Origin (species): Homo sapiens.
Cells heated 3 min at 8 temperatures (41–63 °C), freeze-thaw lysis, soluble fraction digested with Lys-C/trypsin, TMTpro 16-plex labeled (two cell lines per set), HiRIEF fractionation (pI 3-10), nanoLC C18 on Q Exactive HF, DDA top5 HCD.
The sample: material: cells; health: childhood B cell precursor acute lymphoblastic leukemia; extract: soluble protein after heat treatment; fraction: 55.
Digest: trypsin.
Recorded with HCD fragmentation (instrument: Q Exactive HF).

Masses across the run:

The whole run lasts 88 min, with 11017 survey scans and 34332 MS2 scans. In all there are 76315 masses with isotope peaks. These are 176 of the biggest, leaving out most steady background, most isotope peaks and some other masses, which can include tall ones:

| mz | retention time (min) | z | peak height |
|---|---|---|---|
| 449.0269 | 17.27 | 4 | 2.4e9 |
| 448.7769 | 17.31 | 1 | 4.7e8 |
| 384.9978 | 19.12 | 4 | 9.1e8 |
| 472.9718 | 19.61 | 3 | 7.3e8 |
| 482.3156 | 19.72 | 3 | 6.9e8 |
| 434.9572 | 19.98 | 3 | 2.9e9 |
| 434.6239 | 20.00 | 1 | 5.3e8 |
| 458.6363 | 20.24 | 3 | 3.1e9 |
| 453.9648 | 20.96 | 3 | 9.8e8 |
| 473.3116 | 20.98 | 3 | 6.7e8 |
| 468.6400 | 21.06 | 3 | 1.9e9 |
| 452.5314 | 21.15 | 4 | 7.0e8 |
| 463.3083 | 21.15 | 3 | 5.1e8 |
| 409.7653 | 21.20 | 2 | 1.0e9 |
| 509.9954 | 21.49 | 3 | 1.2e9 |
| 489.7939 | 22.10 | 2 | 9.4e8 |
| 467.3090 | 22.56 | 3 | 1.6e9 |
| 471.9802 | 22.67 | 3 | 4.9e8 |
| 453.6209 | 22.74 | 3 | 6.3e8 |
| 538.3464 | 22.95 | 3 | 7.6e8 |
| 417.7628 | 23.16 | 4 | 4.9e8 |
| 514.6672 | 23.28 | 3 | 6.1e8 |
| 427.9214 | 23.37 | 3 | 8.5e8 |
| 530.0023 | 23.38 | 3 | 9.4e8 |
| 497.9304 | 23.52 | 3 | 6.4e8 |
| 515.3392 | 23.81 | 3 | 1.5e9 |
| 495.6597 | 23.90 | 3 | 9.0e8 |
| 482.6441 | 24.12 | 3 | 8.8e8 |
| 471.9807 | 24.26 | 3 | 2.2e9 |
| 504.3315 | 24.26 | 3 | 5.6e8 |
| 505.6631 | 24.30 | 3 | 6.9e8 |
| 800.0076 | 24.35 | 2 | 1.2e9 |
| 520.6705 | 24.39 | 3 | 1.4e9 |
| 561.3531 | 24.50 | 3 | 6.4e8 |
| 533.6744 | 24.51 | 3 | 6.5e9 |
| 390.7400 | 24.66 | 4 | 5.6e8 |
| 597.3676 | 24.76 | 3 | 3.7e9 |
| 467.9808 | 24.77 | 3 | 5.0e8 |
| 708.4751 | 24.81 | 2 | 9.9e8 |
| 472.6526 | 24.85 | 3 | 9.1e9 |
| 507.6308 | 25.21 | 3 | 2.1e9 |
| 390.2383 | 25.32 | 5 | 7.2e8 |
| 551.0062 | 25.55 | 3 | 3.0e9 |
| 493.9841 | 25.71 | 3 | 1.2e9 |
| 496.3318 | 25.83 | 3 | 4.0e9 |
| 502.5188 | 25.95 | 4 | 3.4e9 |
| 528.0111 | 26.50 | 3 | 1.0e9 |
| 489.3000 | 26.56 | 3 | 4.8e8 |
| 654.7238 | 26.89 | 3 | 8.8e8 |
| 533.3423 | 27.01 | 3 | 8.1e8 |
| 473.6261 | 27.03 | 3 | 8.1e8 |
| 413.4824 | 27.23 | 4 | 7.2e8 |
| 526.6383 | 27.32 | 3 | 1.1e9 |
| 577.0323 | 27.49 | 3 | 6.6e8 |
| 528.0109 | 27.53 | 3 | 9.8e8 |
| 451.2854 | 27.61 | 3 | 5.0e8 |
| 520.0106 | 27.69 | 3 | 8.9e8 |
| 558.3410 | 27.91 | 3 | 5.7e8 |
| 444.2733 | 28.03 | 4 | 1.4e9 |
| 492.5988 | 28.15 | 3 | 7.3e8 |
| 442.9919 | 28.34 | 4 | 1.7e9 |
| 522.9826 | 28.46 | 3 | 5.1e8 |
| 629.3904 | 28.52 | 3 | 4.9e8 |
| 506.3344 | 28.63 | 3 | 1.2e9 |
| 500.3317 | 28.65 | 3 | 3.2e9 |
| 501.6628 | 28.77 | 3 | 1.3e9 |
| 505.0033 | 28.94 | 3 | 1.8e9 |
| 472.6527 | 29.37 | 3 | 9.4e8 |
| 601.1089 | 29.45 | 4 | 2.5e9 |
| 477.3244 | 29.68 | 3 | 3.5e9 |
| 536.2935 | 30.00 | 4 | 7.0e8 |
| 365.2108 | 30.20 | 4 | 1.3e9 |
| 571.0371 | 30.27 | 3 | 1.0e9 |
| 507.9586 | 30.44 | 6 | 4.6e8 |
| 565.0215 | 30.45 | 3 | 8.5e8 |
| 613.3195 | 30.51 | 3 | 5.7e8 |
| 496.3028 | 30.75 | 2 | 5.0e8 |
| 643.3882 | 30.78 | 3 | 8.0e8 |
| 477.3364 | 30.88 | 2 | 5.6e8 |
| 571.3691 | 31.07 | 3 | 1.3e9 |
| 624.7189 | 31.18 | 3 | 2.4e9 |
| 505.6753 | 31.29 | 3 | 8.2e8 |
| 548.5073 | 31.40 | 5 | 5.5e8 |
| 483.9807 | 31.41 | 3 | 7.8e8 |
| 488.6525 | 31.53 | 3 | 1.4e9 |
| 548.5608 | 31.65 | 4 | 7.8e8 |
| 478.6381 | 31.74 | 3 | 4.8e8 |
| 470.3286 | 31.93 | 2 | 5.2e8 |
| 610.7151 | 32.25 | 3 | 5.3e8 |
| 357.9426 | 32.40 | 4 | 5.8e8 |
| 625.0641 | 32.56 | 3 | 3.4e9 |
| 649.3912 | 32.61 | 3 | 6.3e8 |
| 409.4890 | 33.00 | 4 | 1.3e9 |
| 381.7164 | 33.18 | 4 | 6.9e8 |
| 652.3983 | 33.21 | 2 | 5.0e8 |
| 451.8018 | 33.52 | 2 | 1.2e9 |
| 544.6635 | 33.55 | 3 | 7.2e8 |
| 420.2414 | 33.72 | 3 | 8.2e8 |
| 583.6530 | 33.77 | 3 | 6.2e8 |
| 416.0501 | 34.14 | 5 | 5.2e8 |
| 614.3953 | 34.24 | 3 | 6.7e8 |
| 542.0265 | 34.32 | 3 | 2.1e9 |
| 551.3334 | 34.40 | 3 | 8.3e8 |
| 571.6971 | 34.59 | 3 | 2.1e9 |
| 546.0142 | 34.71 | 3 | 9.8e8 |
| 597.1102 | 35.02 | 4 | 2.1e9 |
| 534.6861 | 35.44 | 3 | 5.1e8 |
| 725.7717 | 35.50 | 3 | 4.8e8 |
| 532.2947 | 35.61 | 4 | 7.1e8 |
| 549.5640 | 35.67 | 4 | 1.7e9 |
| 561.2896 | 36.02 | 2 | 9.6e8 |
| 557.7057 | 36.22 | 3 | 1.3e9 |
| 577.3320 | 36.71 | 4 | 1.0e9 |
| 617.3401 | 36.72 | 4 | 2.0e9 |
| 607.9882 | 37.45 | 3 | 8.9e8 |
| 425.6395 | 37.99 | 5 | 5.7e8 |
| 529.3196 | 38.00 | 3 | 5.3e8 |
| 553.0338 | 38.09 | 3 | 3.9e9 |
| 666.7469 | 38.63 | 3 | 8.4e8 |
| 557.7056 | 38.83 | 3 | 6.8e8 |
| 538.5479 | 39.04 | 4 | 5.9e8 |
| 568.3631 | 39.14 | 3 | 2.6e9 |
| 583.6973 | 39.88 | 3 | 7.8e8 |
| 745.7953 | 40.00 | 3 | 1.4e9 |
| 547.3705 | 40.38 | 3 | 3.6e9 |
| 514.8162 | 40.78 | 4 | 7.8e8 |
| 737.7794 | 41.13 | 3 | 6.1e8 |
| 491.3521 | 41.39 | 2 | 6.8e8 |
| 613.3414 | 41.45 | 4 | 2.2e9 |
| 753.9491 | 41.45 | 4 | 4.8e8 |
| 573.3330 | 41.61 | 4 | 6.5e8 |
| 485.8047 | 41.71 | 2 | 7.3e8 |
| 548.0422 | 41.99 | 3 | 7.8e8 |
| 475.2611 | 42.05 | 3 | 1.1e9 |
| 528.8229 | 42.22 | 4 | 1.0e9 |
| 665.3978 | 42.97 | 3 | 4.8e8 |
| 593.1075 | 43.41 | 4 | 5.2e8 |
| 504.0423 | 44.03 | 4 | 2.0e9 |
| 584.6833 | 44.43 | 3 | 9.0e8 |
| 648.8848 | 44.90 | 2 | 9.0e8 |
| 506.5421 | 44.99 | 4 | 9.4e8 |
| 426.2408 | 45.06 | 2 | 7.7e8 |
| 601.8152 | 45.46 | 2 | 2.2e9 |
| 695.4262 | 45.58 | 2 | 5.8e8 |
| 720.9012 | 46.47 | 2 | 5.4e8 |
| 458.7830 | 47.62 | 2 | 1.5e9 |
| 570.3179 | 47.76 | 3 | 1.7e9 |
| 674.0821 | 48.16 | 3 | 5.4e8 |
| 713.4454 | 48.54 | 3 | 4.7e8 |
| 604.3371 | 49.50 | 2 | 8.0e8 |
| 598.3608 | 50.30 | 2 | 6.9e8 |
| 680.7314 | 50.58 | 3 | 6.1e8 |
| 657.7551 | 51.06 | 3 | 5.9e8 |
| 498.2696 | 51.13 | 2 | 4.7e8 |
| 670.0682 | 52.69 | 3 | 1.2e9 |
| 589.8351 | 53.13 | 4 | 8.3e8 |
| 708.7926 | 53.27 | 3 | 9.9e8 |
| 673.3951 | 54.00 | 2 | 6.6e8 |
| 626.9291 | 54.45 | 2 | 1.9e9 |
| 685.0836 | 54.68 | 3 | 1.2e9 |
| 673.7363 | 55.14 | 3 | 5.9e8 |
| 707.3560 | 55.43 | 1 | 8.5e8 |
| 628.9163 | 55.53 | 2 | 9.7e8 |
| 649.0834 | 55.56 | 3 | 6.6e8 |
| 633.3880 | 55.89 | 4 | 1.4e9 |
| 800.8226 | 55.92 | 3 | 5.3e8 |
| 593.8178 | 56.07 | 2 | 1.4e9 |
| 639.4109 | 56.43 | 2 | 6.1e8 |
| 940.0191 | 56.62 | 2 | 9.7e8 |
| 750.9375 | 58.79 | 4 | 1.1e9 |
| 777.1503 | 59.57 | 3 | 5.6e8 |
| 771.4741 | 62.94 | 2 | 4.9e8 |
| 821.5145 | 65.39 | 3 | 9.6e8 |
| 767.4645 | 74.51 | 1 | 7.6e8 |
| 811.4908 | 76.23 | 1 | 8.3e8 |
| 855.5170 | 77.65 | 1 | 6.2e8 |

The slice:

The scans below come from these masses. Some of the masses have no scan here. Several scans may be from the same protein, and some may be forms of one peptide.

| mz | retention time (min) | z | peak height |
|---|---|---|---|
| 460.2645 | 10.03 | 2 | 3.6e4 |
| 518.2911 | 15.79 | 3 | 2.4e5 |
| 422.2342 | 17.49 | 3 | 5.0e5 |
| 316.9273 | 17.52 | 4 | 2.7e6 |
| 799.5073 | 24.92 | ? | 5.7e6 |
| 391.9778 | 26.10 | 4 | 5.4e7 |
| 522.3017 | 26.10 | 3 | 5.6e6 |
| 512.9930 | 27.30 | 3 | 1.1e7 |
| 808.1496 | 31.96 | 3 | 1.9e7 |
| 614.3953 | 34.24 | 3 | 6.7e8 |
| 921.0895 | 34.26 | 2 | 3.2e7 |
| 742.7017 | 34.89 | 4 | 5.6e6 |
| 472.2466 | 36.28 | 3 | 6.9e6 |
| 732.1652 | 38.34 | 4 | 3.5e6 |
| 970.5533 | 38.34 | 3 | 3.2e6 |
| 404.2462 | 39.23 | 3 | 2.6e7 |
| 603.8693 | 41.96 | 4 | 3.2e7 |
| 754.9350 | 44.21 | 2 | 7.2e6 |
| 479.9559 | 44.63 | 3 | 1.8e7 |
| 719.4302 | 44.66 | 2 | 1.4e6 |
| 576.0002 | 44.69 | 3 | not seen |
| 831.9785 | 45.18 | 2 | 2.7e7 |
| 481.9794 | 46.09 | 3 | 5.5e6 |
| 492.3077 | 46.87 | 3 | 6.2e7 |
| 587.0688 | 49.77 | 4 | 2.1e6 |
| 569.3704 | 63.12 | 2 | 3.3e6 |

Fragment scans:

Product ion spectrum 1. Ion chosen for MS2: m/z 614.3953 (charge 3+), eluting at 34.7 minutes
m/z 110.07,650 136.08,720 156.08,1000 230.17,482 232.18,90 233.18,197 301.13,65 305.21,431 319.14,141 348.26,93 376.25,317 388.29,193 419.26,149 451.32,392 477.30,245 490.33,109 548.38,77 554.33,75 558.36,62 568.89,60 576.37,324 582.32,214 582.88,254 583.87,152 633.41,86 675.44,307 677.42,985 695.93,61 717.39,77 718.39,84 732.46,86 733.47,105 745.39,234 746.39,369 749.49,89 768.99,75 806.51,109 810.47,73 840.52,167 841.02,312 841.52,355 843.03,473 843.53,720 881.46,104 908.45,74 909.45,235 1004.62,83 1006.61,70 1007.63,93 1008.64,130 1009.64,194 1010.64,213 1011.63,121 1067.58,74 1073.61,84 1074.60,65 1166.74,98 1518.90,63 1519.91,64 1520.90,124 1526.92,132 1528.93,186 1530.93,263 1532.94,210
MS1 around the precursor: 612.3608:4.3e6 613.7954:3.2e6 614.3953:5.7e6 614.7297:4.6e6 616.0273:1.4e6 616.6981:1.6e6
Matched peaks:
y1 +K(+304.21): 451.32
y3 +PE: 677.42
y5 +GK(+304.21): 1166.74
y5^2: 583.87
y6^2 +V: 633.41
y8^2 +TV: 733.47
b1 +(+304.21)-A: 376.25
b2 +T: 477.30
b3 +V: 576.37
b4 +V: 675.44
b5 +G: 732.46
b6^2 +K(+304.21): 582.88
b8^2 +PE: 695.93
b3-18: 558.36
a1: 348.26
a3: 548.38
intact tag: 305.21
Potential peptides:
1. (+304.21)-ATVVGK(+304.21)PEK(+304.21) - 99%
Source protein: Haloacid dehalogenase-like hydrolase domain-containing protein 2 (HDHD2, Q9H0R4)

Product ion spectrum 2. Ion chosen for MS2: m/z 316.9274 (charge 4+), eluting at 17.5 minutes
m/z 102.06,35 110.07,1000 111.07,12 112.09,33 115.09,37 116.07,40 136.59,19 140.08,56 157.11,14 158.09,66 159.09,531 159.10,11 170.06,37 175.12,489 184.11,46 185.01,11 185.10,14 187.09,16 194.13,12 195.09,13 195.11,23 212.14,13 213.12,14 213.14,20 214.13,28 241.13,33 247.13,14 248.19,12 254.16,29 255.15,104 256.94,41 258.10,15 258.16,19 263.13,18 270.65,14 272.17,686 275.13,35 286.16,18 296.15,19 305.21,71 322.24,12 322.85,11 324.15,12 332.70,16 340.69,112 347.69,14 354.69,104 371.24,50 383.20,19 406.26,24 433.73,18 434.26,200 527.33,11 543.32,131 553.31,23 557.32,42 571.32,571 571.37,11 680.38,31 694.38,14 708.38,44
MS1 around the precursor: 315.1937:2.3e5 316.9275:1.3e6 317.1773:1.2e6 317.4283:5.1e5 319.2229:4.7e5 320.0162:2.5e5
Matched peaks:
y1 +R: 175.12
y2 +P: 272.17
y2^2: 136.59
y3 +V: 371.24
y4 +W: 557.32
y5 +H: 694.38
y5^2: 347.69
b1 +(+304.21)-E: 434.26
b2 +H: 571.32
b2^2: 286.16
b3 +H: 708.38
b3^2: 354.69
y1-18: 157.11
y1-17: 158.09
y2-18: 254.16
y2-17: 255.15
y4-17^2: 270.65
b2-18: 553.31
a1: 406.26
a2: 543.32
a3: 680.38
int HH-28: 247.13
int HH: 275.13
int HW-28: 296.15
int HW: 324.15
imm. E: 102.06
imm. H: 110.07
imm. R-17: 112.09
imm. W: 159.09
intact tag: 305.21
Potential peptides:
1. (+304.21)-EHHWVPR - 99%
Source protein: Eukaryotic translation initiation factor 4 gamma 2 (EIF4G2, P78344)

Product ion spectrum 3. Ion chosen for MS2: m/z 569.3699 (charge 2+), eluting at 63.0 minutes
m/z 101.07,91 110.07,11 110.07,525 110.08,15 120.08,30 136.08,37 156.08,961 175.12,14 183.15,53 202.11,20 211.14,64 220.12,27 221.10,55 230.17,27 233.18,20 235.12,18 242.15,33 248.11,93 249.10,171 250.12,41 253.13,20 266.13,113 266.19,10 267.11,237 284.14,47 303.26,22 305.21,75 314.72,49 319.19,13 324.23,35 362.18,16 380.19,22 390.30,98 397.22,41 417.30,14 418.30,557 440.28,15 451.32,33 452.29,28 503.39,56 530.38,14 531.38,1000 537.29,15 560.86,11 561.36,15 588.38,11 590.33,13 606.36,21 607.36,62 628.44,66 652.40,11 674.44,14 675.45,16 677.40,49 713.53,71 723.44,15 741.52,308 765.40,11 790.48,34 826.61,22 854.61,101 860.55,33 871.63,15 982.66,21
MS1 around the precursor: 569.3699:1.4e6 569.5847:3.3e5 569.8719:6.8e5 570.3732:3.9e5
Matched peaks:
y1 +H: 156.08
y2 +Q: 284.14
y3 +L: 397.22
y5 +PI: 607.36
b1 +(+304.21)-L: 418.30
b2 +I: 531.38
b3 +P: 628.44
b4 +I: 741.52
b5 +L: 854.61
b6 +Q: 982.66
y2-18: 266.13
y2-17: 267.11
y3-17: 380.19
y5-17: 590.33
a1: 390.30
a2: 503.39
a4: 713.53
a5: 826.61
precursor-17^2: 560.86
int IP-28: 183.15
int IP: 211.14
int LQ: 242.15
int IPI: 324.23
int PILQ: 452.29
imm. Q: 101.07
imm. H: 110.07
intact tag: 305.21
precursor-17^2 M+1: 561.36
Potential peptides:
1. (+304.21)-LIPILQH - 95%
Source protein: Integrator complex subunit 7 (INTS7, Q9NVH2) (or a close relative)

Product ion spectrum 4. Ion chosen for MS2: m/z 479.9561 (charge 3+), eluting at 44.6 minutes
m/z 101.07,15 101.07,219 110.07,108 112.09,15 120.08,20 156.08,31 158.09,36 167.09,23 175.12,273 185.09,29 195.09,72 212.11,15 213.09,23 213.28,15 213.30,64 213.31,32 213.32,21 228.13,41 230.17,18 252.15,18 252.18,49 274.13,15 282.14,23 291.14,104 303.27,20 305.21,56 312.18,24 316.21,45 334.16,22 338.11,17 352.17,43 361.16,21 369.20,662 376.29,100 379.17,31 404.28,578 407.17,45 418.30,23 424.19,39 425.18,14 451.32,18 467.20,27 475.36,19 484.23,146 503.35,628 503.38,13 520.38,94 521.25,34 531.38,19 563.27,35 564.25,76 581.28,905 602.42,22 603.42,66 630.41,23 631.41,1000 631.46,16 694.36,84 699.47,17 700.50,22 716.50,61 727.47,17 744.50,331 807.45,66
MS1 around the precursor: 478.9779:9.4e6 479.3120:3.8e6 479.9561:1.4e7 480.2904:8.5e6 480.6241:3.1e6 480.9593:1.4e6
Matched peaks:
y1 +R: 175.12
y2 +H: 312.18
y3 +G: 369.20
y4 +D: 484.23
y5 +P: 581.28
y5^2: 291.14
y6 +L: 694.36
y7 +L: 807.45
b1 +(+304.21)-V: 404.28
b2 +V: 503.35
b3 +Q: 631.41
b4 +L: 744.50
y1-17: 158.09
y3-17: 352.17
y4-17: 467.20
y5-18: 563.27
y5-17: 564.25
y5-18^2: 282.14
b4-17: 727.47
a1: 376.29
a2: 475.36
a3: 603.42
a4: 716.50
int GH-28: 167.09
int PD-28: 185.09
int GH: 195.09
int PD: 213.09
int VQ: 228.13
int PDGH: 407.17
imm. Q: 101.07
imm. H: 110.07
imm. R-17: 112.09
intact tag: 305.21
Potential peptides:
1. (+304.21)-VVQLLPDGHR - 99%
Source protein: Paladin (PALD1, Q9ULE6)

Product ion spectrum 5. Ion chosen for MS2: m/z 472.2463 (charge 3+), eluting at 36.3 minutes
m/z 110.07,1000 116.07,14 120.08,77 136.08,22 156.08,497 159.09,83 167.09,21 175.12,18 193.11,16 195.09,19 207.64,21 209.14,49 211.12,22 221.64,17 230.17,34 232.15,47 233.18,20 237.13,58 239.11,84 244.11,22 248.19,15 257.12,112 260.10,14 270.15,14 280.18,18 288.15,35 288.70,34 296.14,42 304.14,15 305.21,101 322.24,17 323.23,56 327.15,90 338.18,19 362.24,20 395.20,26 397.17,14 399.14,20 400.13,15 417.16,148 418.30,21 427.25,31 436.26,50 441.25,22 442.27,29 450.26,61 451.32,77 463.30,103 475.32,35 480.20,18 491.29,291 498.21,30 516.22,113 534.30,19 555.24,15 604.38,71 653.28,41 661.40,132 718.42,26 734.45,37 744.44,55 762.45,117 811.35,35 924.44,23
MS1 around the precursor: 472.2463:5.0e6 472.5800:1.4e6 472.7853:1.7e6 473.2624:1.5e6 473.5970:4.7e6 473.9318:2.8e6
Matched peaks:
y1 +H: 156.08
y2 +T: 257.12
y3 +C(+57.02): 417.16
y4 +V: 516.22
y5 +H: 653.28
y5^2: 327.15
y7 +GT: 811.35
y8 +L: 924.44
b1 +(+304.21)-W: 491.29
b2 +L: 604.38
b3 +G: 661.40
b4 +T: 762.45
b5^2 +H: 450.26
y2-18: 239.11
y3-18: 399.14
y4-18: 498.21
b4-18: 744.44
b5-18^2: 441.25
a1: 463.30
a4: 734.45
int HV-28: 209.14
int HV: 237.13
int VC(+57.02): 260.10
int GTH: 296.14
int THV: 338.18
int GTHV: 395.20
int HVC(+57.02): 397.17
imm. H: 110.07
imm. W: 159.09
intact tag: 305.21
Potential peptides:
1. (+304.21)-WLGTHVC(+57.02)TH - 99%
Source protein: Lysosomal acid lipase/cholesteryl ester hydrolase (LIPA, P38571)

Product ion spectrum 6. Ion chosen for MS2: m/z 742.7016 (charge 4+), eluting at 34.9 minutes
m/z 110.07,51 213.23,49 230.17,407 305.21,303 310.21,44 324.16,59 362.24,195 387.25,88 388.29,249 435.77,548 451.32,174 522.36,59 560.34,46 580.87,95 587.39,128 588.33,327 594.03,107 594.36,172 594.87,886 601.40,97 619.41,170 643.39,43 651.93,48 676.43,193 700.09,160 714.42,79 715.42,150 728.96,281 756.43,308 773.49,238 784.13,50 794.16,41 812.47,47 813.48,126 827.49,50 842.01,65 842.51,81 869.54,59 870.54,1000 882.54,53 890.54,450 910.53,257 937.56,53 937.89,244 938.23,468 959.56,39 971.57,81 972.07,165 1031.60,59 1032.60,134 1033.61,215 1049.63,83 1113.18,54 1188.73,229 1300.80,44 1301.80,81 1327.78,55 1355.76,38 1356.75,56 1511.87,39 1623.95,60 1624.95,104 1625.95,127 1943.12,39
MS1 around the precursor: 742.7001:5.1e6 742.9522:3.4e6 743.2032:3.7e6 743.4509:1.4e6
Matched peaks:
y1 +K(+304.21): 451.32
y2 +A: 522.36
y3 +P: 619.41
y3^2: 310.21
y4 +G: 676.43
y5 +P: 773.49
y5^2: 387.25
y6 +P: 870.54
y6^2: 435.77
y7^2 +K(+304.21): 651.93
y9^2 +PG: 728.96
y11^2 +PE: 842.01
y12^2 +P: 890.54
y12^3: 594.03
y15^3 +PAK(+304.21): 794.16
b1 +(+304.21)-G: 362.24
b3 +PE: 588.33
b6 +PAK(+304.21): 1188.73
b6^2: 594.87
b7^2 +P: 643.39
b9 +PE: 1511.87
b12^2 +PGK(+304.21): 1049.63
b12^3: 700.09
y3-18: 601.40
a3: 560.34
int PEP: 324.16
int PGK(+304.21): 587.39
int PEPGK(+304.21): 813.48
int PEPAK(+304.21): 827.49
int PPEPGK(+304.21): 910.53
intact tag: 305.21
y12^3 M+1: 594.36
y11^2 M+1: 842.51
Potential peptides:
1. (+304.21)-GPEPAK(+304.21)PPEPGK(+304.21)PPGPAK(+304.21) - 99%
Source protein: CKLF-like MARVEL transmembrane domain-containing protein 2 (CMTM2, Q8TAZ6)

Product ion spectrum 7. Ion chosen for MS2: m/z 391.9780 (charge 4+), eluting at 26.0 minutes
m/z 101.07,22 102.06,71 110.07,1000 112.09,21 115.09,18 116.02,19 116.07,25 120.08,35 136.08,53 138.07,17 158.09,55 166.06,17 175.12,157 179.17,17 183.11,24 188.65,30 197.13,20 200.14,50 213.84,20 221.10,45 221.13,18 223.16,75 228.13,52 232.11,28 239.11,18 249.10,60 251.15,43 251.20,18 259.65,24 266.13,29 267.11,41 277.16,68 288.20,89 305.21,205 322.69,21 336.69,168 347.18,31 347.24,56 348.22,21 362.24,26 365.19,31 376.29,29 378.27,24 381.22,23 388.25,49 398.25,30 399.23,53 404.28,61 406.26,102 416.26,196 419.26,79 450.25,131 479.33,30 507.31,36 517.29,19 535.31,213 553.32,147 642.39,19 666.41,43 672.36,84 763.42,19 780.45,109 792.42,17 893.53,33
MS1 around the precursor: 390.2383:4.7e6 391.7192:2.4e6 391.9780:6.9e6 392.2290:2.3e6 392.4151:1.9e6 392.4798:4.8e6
Matched peaks:
y1 +R: 175.12
y2 +L: 288.20
y3 +Q: 416.26
y4 +H: 553.32
y4^2: 277.16
y5 +I: 666.41
y6 +N: 780.45
y7 +I: 893.53
b1 +(+304.21)-T: 406.26
b2 +E: 535.31
b3 +H: 672.36
b3^2: 336.69
b5^2 +IN: 450.25
y1-17: 158.09
y3-18: 398.25
y3-17: 399.23
y6-17: 763.42
b2-18: 517.29
a1: 378.27
a2: 507.31
int IN-28: 200.14
int HI-28: 223.16
int IN: 228.13
int EH-28: 239.11
int EH-18: 249.10
int HI: 251.15
int HQ: 266.13
int EH: 267.11
int HIN: 365.19
imm. Q: 101.07
imm. E: 102.06
imm. H: 110.07
imm. R-17: 112.09
intact tag: 305.21
Potential peptides:
1. (+304.21)-TEHINIHQLR - 99%
Source protein: Hematopoietic lineage cell-specific protein (HCLS1, P14317)

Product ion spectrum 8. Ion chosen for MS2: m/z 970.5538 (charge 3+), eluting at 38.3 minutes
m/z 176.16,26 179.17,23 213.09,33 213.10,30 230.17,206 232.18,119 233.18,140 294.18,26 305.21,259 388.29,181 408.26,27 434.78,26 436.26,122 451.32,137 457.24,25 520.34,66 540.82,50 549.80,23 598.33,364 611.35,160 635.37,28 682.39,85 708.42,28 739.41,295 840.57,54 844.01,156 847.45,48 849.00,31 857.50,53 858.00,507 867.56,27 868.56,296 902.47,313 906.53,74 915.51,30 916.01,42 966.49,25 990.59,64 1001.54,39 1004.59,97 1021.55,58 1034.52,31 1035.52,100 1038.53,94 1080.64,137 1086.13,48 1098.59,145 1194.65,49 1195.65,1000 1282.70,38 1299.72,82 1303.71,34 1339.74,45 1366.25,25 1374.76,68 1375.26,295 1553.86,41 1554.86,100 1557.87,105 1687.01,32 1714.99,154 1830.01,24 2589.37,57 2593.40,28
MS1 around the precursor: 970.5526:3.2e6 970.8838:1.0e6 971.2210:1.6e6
Matched peaks:
y1 +K(+304.21): 451.32
y2 +C(+57.02): 611.35
y3 +A: 682.39
y4 +G: 739.41
y5 +Y: 902.47
y6 +V: 1001.54
y7 +P: 1098.59
y7^2: 549.80
y11: 1830.01
y11^2: 915.51
y13^2 +PD: 1021.55
b1 +(+304.21)-M: 436.26
b2 +K(+304.21): 868.56
b2^2: 434.78
b4 +PD: 1080.64
b4^2: 540.82
b6 +DS: 1282.70
b7 +K(+304.21): 1714.99
b7^2: 858.00
b8^2 +P: 906.53
b10^2 +PV: 1004.59
b11^2 +Y: 1086.13
b7-18^2: 849.00
a1: 408.26
a2: 840.57
a7: 1687.01
int PD: 213.09
int PPV: 294.18
int PPVY: 457.24
int SK(+304.21): 520.34
int DSK(+304.21): 635.37
int PDDSK(+304.21): 847.45
intact tag: 305.21
y11^2 M+1: 916.01
Potential peptides:
1. (+304.21)-MK(+304.21)PDDSK(+304.21)PPVYGAC(+57.02)K(+304.21) - 98%
Source protein: Fumarylacetoacetase (FAH, P16930)

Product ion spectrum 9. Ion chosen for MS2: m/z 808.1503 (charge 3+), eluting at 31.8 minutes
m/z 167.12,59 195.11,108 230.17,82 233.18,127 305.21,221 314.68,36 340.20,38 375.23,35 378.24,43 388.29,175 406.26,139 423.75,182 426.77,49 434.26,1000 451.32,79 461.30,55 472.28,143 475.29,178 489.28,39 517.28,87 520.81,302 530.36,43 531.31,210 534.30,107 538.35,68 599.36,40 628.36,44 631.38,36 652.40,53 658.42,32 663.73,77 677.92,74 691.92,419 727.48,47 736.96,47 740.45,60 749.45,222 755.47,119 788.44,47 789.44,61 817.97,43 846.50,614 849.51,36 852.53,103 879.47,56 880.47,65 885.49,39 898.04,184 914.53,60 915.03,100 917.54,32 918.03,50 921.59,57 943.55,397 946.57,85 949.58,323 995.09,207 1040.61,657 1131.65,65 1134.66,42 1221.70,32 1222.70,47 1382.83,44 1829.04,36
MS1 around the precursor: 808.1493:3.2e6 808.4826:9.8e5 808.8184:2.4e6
Matched peaks:
y1 +K(+304.21): 451.32
y2 +S: 538.35
y3 +N: 652.40
y4 +P: 749.45
y4^2: 375.23
y5 +P: 846.50
y5^2: 423.75
y6 +P: 943.55
y6^2: 472.28
y7 +P: 1040.61
y7^2: 520.81
y8^2 +K(+304.21): 736.96
y10^2 +PQ: 849.51
y11^2 +P: 898.04
y12^2 +P: 946.57
y12^3: 631.38
y13^2 +P: 995.09
y13^3: 663.73
b1 +(+304.21)-E: 434.26
b2 +P: 531.31
b3 +P: 628.36
b7: 1382.83
b7^2: 691.92
b8^2 +P: 740.45
a1: 406.26
int PP-28: 167.12
int PP: 195.11
int PPPPQ: 517.28
int K(+304.21)P: 530.36
int PQK(+304.21): 658.42
int PPQK(+304.21): 755.47
int PPPQK(+304.21): 852.53
int PPPPQK(+304.21): 949.58
intact tag: 305.21
Potential peptides:
1. (+304.21)-EPPPPQK(+304.21)PPPPNSK(+304.21) - 99%
Source protein: Protein ENL (MLLT1, Q03111)

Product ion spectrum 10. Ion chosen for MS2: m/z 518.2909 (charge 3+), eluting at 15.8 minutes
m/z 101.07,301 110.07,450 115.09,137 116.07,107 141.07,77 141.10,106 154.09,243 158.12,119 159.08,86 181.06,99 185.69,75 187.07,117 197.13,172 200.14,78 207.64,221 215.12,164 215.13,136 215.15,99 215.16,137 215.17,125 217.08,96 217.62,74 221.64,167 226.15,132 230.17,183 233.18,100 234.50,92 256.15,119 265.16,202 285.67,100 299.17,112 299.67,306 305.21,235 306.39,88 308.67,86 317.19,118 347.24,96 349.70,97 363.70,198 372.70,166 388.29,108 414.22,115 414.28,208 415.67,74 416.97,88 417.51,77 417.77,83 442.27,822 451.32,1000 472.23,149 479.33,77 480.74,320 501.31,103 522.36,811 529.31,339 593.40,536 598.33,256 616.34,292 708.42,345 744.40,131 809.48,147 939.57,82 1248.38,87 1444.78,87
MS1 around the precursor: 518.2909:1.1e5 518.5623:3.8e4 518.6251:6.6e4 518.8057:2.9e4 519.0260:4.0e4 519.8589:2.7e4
Matched peaks:
y1 +K(+304.21): 451.32
y2 +A: 522.36
y3 +A: 593.40
y4 +D: 708.42
y5 +T: 809.48
b1 +(+304.21)-H: 442.27
b1^2: 221.64
b2 +S: 529.31
b2^2: 265.16
b3 +S: 616.34
b3^2: 308.67
b4 +Q: 744.40
b4^2: 372.70
b6^2 +TD: 480.74
b2-18^2: 256.15
b3-18: 598.33
b3-18^2: 299.67
b4-18^2: 363.70
b5-18^2: 414.22
b6-17^2: 472.23
a1: 414.28
a2: 501.31
int DA-28: 159.08
int DA: 187.07
int TD: 217.08
imm. Q: 101.07
imm. H: 110.07
intact tag: 305.21
Potential peptides:
1. (+304.21)-HSSQTDAAK(+304.21) - 99%
Source protein: Hematopoietic lineage cell-specific protein (HCLS1, P14317)

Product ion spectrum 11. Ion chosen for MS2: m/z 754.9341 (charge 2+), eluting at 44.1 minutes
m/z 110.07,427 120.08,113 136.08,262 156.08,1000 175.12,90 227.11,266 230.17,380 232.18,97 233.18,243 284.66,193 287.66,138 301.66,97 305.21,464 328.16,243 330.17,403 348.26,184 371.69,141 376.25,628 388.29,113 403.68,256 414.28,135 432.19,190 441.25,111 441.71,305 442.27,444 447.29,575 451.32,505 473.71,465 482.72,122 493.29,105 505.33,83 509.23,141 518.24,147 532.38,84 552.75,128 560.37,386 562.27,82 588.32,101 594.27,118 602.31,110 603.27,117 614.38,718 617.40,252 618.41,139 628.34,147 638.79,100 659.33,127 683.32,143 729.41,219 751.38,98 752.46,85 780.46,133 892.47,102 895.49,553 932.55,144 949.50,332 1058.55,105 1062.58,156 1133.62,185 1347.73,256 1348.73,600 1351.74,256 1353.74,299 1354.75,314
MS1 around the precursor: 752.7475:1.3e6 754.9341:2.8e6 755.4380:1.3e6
Matched peaks:
y1 +K(+304.21): 451.32
y2 +Y: 614.38
y3 +D: 729.41
y4 +Y: 892.47
y5 +G: 949.50
y6 +L: 1062.58
y7 +A: 1133.62
b1 +(+304.21)-A: 376.25
b2 +A: 447.29
b3 +L: 560.37
b4 +G: 617.40
b5 +Y: 780.46
b6 +D: 895.49
b7 +Y: 1058.55
a1: 348.26
a3: 532.38
a5: 752.46
imm. Y: 136.08
intact tag: 305.21
Potential peptides:
1. (+304.21)-AALGYDYK(+304.21) - 99%
Source protein: Hematopoietic lineage cell-specific protein (HCLS1, P14317)

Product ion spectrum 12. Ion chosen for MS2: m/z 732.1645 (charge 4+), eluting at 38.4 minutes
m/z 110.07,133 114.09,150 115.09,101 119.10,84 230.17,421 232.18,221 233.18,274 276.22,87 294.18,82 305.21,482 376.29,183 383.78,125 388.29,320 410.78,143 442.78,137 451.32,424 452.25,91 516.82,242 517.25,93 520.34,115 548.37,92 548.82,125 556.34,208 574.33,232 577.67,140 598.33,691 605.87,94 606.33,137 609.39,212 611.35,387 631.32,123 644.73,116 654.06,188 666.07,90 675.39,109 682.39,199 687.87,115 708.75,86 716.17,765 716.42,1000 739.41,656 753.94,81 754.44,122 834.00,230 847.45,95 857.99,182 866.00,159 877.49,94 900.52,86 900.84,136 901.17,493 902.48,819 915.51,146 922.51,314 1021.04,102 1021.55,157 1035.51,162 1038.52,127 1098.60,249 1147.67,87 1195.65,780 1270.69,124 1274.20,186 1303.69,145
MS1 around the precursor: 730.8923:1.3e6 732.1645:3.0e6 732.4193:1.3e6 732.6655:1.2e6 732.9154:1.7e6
Against scan 8, this peptide measures about 15.99 Da heavier. Shared peaks include scan 8's y1, y2, y3, y4, y7, y11^2 and y13^2. Moved by the same mass, divided by the ion's charge: scan 8's b1 to 452.25, b2^2 to 442.78, b4^2 to 548.82, b7^2 to 866.00.
Matched peaks:
y1 +K(+304.21): 451.32
y2 +C(+57.02): 611.35
y3 +A: 682.39
y4 +G: 739.41
y7 +PVY: 1098.60
y8 +P: 1195.65
y8^2: 598.33
y10^2 +SK(+304.21): 857.99
y11^2 +D: 915.51
y13^2 +PD: 1021.55
b1 +(+304.21)-M(+15.99): 452.25
b2^2 +K(+304.21): 442.78
b4^2 +PD: 548.82
b5^2 +D: 606.33
b7^2 +SK(+304.21): 866.00
b7^3: 577.67
b10^3 +PPV: 675.39
b5-64: 1147.67
precursor-64^4: 716.17
int PPV: 294.18
int PDDSK(+304.21): 847.45
intact tag: 305.21
precursor-64^4 M+1: 716.42
Potential peptides:
1. (+304.21)-M(+15.99)K(+304.21)PDDSK(+304.21)PPVYGAC(+57.02)K(+304.21) - 99%
Source protein: Fumarylacetoacetase (FAH, P16930)

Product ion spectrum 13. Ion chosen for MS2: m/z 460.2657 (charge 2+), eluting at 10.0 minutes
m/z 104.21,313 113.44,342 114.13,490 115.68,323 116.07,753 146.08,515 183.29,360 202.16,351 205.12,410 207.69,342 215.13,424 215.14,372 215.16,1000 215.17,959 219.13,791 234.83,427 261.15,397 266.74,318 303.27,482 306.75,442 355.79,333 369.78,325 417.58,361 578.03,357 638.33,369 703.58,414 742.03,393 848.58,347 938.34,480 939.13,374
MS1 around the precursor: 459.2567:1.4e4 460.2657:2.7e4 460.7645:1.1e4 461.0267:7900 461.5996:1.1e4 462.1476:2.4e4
Matched peaks: none
Potential peptides: unknown

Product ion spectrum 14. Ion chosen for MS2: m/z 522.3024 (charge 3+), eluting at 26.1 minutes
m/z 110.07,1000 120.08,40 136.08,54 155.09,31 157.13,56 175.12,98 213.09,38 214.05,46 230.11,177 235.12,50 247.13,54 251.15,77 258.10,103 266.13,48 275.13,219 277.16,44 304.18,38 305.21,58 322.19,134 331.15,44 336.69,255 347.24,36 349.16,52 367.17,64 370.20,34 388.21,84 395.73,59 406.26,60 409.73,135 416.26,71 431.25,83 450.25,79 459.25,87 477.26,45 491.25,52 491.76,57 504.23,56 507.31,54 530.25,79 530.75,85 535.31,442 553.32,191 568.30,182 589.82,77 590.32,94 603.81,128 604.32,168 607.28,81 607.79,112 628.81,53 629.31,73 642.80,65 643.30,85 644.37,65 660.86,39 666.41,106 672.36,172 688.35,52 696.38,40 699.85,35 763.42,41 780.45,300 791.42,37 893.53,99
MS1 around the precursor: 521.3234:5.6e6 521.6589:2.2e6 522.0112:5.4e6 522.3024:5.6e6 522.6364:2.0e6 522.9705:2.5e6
Same neutral mass as scan 7, in a different charge state and at about the same time. Shared peaks include that scan's b5^2, y1, y3, y4, y4^2, y5, y6 and y7.
Matched peaks:
y1 +R: 175.12
y3 +QL: 416.26
y4 +H: 553.32
y4^2: 277.16
y5 +I: 666.41
y6 +N: 780.45
y7 +I: 893.53
b1 +(+304.21)-T: 406.26
b2 +E: 535.31
b3 +H: 672.36
b3^2: 336.69
b5^2 +IN: 450.25
y6-17: 763.42
a2: 507.31
a3: 644.37
int HI: 251.15
int HQ: 266.13
imm. H: 110.07
intact tag: 305.21
Potential peptides:
1. (+304.21)-TEHINIHQLR - 99%
Source protein: Hematopoietic lineage cell-specific protein (HCLS1, P14317)

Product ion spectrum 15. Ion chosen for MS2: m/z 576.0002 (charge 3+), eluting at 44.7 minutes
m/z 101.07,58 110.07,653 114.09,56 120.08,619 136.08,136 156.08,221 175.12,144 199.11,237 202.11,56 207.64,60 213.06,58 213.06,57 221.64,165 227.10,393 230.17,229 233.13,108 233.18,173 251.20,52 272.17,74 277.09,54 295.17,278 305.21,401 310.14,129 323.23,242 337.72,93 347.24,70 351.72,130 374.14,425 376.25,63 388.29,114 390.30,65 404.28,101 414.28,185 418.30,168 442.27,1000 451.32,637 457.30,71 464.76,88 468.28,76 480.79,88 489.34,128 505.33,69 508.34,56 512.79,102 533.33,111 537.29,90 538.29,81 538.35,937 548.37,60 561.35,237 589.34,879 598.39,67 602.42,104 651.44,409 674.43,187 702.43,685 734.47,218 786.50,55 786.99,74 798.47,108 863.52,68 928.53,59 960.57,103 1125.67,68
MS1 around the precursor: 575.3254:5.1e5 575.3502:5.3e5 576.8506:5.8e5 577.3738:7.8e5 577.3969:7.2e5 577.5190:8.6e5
Matched peaks:
y1 +K(+304.21): 451.32
y2 +S: 538.35
y3 +L: 651.44
y4 +M(+15.99): 798.47
y6^2 +PE: 512.79
b1 +(+304.21)-H: 442.27
b1^2: 221.64
b2 +F: 589.34
b2^2: 295.17
b3 +L: 702.43
b3^2: 351.72
b5 +PE: 928.53
b5^2: 464.76
b6^2 +M(+15.99): 538.29
y4-64: 734.47
y5-64: 863.52
y6-64: 960.57
y6-64^2: 480.79
a1: 414.28
a2: 561.35
a3: 674.43
int PE-28: 199.11
int PE: 227.10
int EM(+15.99): 277.09
int PEM(+15.99): 374.14
imm. H: 110.07
imm. F: 120.08
intact tag: 305.21
Potential peptides:
1. (+304.21)-HFLPEM(+15.99)LSK(+304.21) - 99%
Source protein: Eukaryotic translation initiation factor 4 gamma 2 (EIF4G2, P78344)

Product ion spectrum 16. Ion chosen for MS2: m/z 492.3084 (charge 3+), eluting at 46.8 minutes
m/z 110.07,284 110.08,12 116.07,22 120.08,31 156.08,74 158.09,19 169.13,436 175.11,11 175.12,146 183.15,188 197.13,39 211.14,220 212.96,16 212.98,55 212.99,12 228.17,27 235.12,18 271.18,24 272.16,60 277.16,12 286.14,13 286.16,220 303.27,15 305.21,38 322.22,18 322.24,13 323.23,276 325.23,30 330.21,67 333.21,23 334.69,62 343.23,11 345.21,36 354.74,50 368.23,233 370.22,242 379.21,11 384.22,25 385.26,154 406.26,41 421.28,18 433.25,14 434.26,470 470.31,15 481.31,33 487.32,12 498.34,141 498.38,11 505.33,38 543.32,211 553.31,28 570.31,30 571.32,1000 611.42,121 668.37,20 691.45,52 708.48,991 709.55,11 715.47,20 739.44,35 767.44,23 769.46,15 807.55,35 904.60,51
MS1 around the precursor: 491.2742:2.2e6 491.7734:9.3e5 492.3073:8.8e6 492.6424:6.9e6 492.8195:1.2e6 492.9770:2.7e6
Matched peaks:
y1 +R: 175.12
y3 +PI: 385.26
y4 +L: 498.34
y5 +L: 611.42
y6 +P: 708.48
y6^2: 354.74
y7 +V: 807.55
y8 +P: 904.60
b1 +(+304.21)-E: 434.26
b2 +H: 571.32
b2^2: 286.16
b3 +P: 668.37
b3^2: 334.69
b4 +V: 767.44
b4^2: 384.22
y1-17: 158.09
y2-17: 271.18
y3-17: 368.23
y4-17: 481.31
y6-17: 691.45
b2-18: 553.31
b2-18^2: 277.16
a1: 406.26
a2: 543.32
a4: 739.44
int PV-28: 169.13
int PL-28: 183.15
int PV: 197.13
int PL: 211.14
int HP: 235.12
int PLLP: 421.28
imm. H: 110.07
intact tag: 305.21
Potential peptides:
1. (+304.21)-EHPVPLLPIR - 99%
Source protein: Hematopoietic lineage cell-specific protein (HCLS1, P14317)

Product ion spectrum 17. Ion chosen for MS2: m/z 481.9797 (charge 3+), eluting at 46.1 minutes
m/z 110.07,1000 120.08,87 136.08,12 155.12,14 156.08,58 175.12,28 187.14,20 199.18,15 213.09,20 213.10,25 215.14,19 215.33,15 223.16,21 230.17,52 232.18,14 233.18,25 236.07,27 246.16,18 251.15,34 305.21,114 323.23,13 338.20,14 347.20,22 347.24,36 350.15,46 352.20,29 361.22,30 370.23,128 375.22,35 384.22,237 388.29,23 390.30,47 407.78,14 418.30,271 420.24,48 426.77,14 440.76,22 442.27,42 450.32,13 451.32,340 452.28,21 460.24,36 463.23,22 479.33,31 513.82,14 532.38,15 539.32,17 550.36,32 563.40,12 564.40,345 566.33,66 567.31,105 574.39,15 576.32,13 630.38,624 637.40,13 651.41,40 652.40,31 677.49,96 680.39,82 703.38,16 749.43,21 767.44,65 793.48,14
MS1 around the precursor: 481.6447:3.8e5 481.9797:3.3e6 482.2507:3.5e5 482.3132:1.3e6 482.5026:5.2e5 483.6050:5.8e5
Matched peaks:
y1 +K(+304.21): 451.32
y2 +I: 564.40
y3 +L: 677.49
y4^2 +H: 407.78
y6^2 +PD: 513.82
b1 +(+304.21)-L: 418.30
b3 +PD: 630.38
b4 +H: 767.44
b4^2: 384.22
b5^2 +L: 440.76
b4-18: 749.43
b4-18^2: 375.22
a1: 390.30
int PD: 213.09
int HL-28: 223.16
int HL: 251.15
int PDH: 350.15
int PDHL: 463.23
int PDHLI: 576.32
imm. H: 110.07
intact tag: 305.21
Potential peptides:
1. (+304.21)-LPDHLIK(+304.21) - 98%
Source protein: Lysosomal acid lipase/cholesteryl ester hydrolase (LIPA, P38571)

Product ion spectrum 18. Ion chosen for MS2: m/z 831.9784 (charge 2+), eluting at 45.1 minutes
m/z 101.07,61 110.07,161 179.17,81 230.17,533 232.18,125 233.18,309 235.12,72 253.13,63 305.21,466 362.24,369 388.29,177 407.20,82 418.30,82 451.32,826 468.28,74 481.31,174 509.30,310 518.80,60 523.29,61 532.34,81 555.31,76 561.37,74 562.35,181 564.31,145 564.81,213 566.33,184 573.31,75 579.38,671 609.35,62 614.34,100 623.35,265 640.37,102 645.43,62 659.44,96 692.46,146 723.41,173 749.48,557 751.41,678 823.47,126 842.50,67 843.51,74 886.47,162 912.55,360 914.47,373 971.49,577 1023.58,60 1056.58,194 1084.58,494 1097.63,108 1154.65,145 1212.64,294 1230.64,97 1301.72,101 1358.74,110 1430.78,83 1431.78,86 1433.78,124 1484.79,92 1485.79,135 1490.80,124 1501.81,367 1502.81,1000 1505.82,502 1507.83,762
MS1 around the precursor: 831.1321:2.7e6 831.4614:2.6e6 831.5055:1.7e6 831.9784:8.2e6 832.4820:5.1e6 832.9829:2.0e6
Matched peaks:
y1 +K(+304.21): 451.32
y2 +Q: 579.38
y3 +I: 692.46
y4 +G: 749.48
y5 +Y: 912.55
y7 +GQ: 1097.63
y8 +G: 1154.65
y9 +F: 1301.72
b1 +(+304.21)-G: 362.24
b2 +F: 509.30
b3 +G: 566.33
b4 +G: 623.35
b5 +Q: 751.41
b6 +Y: 914.47
b7 +G: 971.49
b8 +I: 1084.58
b9 +Q: 1212.64
y2-18: 561.37
y2-17: 562.35
y6-17: 1023.58
a2: 481.31
a5: 723.41
a6: 886.47
a8: 1056.58
precursor-17^2: 823.47
imm. Q: 101.07
intact tag: 305.21
Potential peptides:
1. (+304.21)-GFGGQYGIQK(+304.21) - 99%
Source protein: Hematopoietic lineage cell-specific protein (HCLS1, P14317)

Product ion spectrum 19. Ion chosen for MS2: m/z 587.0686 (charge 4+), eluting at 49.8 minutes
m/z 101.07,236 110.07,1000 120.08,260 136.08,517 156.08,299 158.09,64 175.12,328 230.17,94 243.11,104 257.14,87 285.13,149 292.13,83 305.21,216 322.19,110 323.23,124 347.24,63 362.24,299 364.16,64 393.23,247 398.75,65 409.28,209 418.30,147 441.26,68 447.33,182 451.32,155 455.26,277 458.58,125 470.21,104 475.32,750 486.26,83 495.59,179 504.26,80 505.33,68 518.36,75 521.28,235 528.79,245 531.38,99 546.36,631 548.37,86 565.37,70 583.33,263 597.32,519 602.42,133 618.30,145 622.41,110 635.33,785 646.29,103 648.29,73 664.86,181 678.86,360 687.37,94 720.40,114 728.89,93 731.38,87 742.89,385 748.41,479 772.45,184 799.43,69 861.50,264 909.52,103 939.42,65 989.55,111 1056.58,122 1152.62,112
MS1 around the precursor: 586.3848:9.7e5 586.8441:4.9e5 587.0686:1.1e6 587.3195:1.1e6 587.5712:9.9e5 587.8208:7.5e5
Matched peaks:
y1 +R: 175.12
y2 +F: 322.19
y3 +A: 393.23
y4 +Q: 521.28
y5 +N: 635.33
y6 +L: 748.41
y7 +I: 861.50
y8 +Q: 989.55
y9 +Y: 1152.62
b1 +(+304.21)-G: 362.24
b2 +L: 475.32
b3 +A: 546.36
b5 +PE: 772.45
b6 +H: 909.52
b6^2: 455.26
b7 +F: 1056.58
b7^2: 528.79
b8^2 +H: 597.32
b9^2 +Y: 678.86
b10^2 +Q: 742.89
b10^3: 495.59
b11^2 +I: 799.43
y1-17: 158.09
y4-17: 504.26
y5-17: 618.30
y6-17: 731.38
a2: 447.33
a3: 518.36
int NQ: 243.11
int HF-28: 257.14
int HF: 285.13
int YQ: 292.13
int PEH: 364.16
int PEHFH: 648.29
imm. Q: 101.07
imm. H: 110.07
imm. F: 120.08
imm. Y: 136.08
intact tag: 305.21
Potential peptides:
1. (+304.21)-GLAPEHFHYQILNQAFR - 99%
Source protein: Haloacid dehalogenase-like hydrolase domain-containing protein 2 (HDHD2, Q9H0R4)

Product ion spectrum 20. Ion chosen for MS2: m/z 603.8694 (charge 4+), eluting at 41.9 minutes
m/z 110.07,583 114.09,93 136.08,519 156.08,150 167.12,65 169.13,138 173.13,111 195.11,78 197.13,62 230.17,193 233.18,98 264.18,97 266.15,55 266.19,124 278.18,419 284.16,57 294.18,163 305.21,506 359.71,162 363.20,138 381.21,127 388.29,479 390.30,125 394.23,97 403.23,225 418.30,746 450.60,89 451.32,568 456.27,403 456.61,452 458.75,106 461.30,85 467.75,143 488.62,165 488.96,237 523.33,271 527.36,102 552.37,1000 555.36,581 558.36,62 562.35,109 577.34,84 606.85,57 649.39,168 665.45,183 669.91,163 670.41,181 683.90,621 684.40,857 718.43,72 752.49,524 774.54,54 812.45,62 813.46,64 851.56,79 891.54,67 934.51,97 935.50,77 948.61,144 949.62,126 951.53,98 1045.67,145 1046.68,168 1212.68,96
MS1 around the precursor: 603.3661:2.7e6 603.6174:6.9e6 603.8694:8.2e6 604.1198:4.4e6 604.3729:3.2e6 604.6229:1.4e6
Matched peaks:
y1 +K(+304.21): 451.32
y2 +T: 552.37
y3 +I: 665.45
y4 +S: 752.49
y5 +V: 851.56
y6 +P: 948.61
y7^2 +P: 523.33
b1 +(+304.21)-L: 418.30
b2 +H: 555.36
b2^2: 278.18
b3^2 +Y: 359.71
b4^2 +S: 403.23
b5^2 +E: 467.75
b6^2 +K(+304.21): 683.90
b6^3: 456.27
b7^3 +P: 488.62
b4-18^2: 394.23
b5-18^2: 458.75
a1: 390.30
a2: 527.36
int PP-28: 167.12
int PV-28: 169.13
int PP: 195.11
int PV: 197.13
int PVS-18: 266.15
int PVS: 284.16
int PPV: 294.18
int PPVS: 381.21
int EK(+304.21): 562.35
int SEK(+304.21): 649.39
int YSEK(+304.21): 812.45
imm. H: 110.07
imm. Y: 136.08
intact tag: 305.21
b6^3 M+1: 456.61
b7^3 M+1: 488.96
b6^2 M+1: 684.40
Potential peptides:
1. (+304.21)-LHYSEK(+304.21)PPVSITK(+304.21) at M+1 - 99%
Source protein: Glycerophosphocholine phosphodiesterase GPCPD1 (GPCPD1, Q9NPB8)

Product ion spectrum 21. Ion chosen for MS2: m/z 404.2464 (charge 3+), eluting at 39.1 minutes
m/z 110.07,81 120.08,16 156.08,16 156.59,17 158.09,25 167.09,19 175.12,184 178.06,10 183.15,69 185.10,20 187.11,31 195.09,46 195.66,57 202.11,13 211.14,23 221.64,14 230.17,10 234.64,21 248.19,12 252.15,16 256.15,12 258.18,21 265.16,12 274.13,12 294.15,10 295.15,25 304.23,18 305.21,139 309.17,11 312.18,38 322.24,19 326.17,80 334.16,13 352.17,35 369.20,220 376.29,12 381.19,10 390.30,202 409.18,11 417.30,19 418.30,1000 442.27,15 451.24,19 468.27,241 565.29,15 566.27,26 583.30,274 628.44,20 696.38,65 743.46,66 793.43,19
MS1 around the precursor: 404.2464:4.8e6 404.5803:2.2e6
Matched peaks:
y1 +R: 175.12
y2 +H: 312.18
y2^2: 156.59
y3 +G: 369.20
y3^2: 185.10
y4 +V: 468.27
y4^2: 234.64
y5 +D: 583.30
y6 +L: 696.38
y7 +P: 793.43
b1 +(+304.21)-I: 418.30
b3 +PL: 628.44
b4 +D: 743.46
y1-17: 158.09
y2-17: 295.15
y3-17: 352.17
y4-17: 451.24
y5-18: 565.29
y5-17: 566.27
a1: 390.30
int GH-28: 167.09
int PL-28: 183.15
int GH: 195.09
int PL: 211.14
int VGH: 294.15
int PLD: 326.17
int DVGH: 409.18
imm. H: 110.07
intact tag: 305.21
Potential peptides:
1. (+304.21)-IPLDVGHR - 99%
Source protein: Glycerophosphocholine phosphodiesterase GPCPD1 (GPCPD1, Q9NPB8)

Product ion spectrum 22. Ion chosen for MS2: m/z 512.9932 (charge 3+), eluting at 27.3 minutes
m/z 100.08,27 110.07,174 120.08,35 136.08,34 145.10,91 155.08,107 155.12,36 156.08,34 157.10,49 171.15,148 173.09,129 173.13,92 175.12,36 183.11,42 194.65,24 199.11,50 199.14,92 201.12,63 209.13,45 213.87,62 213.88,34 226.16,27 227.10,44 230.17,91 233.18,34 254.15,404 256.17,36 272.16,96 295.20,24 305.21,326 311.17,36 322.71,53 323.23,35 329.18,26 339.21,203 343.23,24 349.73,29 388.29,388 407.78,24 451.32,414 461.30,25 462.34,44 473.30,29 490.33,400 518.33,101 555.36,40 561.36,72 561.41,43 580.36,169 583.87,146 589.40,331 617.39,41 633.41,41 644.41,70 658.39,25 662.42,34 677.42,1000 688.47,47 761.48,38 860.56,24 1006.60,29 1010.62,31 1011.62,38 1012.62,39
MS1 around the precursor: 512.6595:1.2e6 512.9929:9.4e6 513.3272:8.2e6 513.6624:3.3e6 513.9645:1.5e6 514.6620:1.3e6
Compared with scan 1, this peptide measures about 304.21 Da lighter. Recurring here: that scan's y1, y3, y5^2 and y6^2. Moved by the same mass: scan 1's b2 to 173.09, b3 to 272.16.
Matched peaks:
y1 +K(+304.21): 451.32
y2 +E: 580.36
y3 +P: 677.42
y3^2: 339.21
y4^2 +K(+304.21): 555.36
y5^2 +G: 583.87
y6^2 +V: 633.41
b2 +AT: 173.09
b3 +V: 272.16
b6 +VGK(+304.21): 860.56
b2-18: 155.08
b3-18: 254.15
a2: 145.10
int VG: 157.10
int VV-28: 171.15
int TV-28: 173.13
int TV-18: 183.11
int PE-28: 199.11
int VV: 199.14
int TV: 201.12
int PE: 227.10
int VVG: 256.17
int GK(+304.21)-28: 462.34
int GK(+304.21): 490.33
int VGK(+304.21): 589.40
int VVGK(+304.21): 688.47
intact tag: 305.21
Potential peptides:
1. ATVVGK(+304.21)PEK(+304.21) - 99%
Source protein: Haloacid dehalogenase-like hydrolase domain-containing protein 2 (HDHD2, Q9H0R4)

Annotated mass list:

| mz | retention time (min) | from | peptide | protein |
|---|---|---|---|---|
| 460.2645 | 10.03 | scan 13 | no label | - |
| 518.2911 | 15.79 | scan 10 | (+304.21)-HSSQTDAAK(+304.21) | HCLS1 |
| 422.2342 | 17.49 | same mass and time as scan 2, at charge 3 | (+304.21)-EHHWVPR | EIF4G2 |
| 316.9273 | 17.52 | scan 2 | (+304.21)-EHHWVPR | EIF4G2 |
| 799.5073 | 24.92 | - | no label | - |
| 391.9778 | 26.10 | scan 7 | (+304.21)-TEHINIHQLR | HCLS1 |
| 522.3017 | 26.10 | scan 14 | (+304.21)-TEHINIHQLR | HCLS1 |
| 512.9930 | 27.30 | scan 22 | ATVVGK(+304.21)PEK(+304.21) | HDHD2 |
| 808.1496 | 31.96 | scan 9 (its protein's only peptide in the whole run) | (+304.21)-EPPPPQK(+304.21)PPPPNSK(+304.21) | MLLT1 (rests on one peptide) |
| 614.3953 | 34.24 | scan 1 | (+304.21)-ATVVGK(+304.21)PEK(+304.21) | HDHD2 |
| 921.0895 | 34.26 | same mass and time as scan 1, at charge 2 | (+304.21)-ATVVGK(+304.21)PEK(+304.21) | HDHD2 |
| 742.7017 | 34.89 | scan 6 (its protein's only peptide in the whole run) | (+304.21)-GPEPAK(+304.21)PPEPGK(+304.21)PPGPAK(+304.21) | CMTM2 (rests on one peptide) |
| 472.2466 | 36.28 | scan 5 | (+304.21)-WLGTHVC(+57.02)TH | LIPA |
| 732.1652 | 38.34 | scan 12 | (+304.21)-M(+15.99)K(+304.21)PDDSK(+304.21)PPVYGAC(+57.02)K(+304.21) | FAH |
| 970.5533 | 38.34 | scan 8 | (+304.21)-MK(+304.21)PDDSK(+304.21)PPVYGAC(+57.02)K(+304.21) | FAH |
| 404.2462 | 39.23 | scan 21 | (+304.21)-IPLDVGHR | GPCPD1 |
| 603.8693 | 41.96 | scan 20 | (+304.21)-LHYSEK(+304.21)PPVSITK(+304.21) at M+1 | GPCPD1 |
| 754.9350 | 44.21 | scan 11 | (+304.21)-AALGYDYK(+304.21) | HCLS1 |
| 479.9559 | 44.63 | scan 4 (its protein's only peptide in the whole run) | (+304.21)-VVQLLPDGHR | PALD1 (rests on one peptide) |
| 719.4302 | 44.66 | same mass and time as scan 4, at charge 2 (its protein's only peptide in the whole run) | (+304.21)-VVQLLPDGHR | PALD1 (rests on one peptide) |
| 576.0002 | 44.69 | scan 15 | (+304.21)-HFLPEM(+15.99)LSK(+304.21) | EIF4G2 |
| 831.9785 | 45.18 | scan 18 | (+304.21)-GFGGQYGIQK(+304.21) | HCLS1 |
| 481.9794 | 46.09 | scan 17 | (+304.21)-LPDHLIK(+304.21) | LIPA |
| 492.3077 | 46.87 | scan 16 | (+304.21)-EHPVPLLPIR | HCLS1 |
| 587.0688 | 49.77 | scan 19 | (+304.21)-GLAPEHFHYQILNQAFR | HDHD2 |
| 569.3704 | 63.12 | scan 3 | (+304.21)-LIPILQH | INTS7 (or a close relative) |

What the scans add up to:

- Scans 1, 19 and 22: 2 peptides of Haloacid dehalogenase-like hydrolase domain-containing protein 2 (HDHD2, Q9H0R4). These scans cover residues 116-132 and 174-182 of its 259 residues.
- Scans 2 and 15: 2 peptides of Eukaryotic translation initiation factor 4 gamma 2 (EIF4G2, P78344). These scans cover residues 306-312 and 576-584 of its 907 residues.
- Scans 5 and 17: 2 peptides of Lysosomal acid lipase/cholesteryl ester hydrolase (LIPA, P38571). These scans cover residues 219-225 and 242-250 of its 399 residues.
- Scans 7, 10, 11, 14, 16 and 18: 5 peptides of Hematopoietic lineage cell-specific protein (HCLS1, P14317). These scans cover residues 49-58, 110-118, 171-178, 193-202 and 322-331 of its 486 residues.
- Scans 20 and 21: 2 peptides of Glycerophosphocholine phosphodiesterase GPCPD1 (GPCPD1, Q9NPB8). These scans cover residues 137-149 and 317-324 of its 672 residues.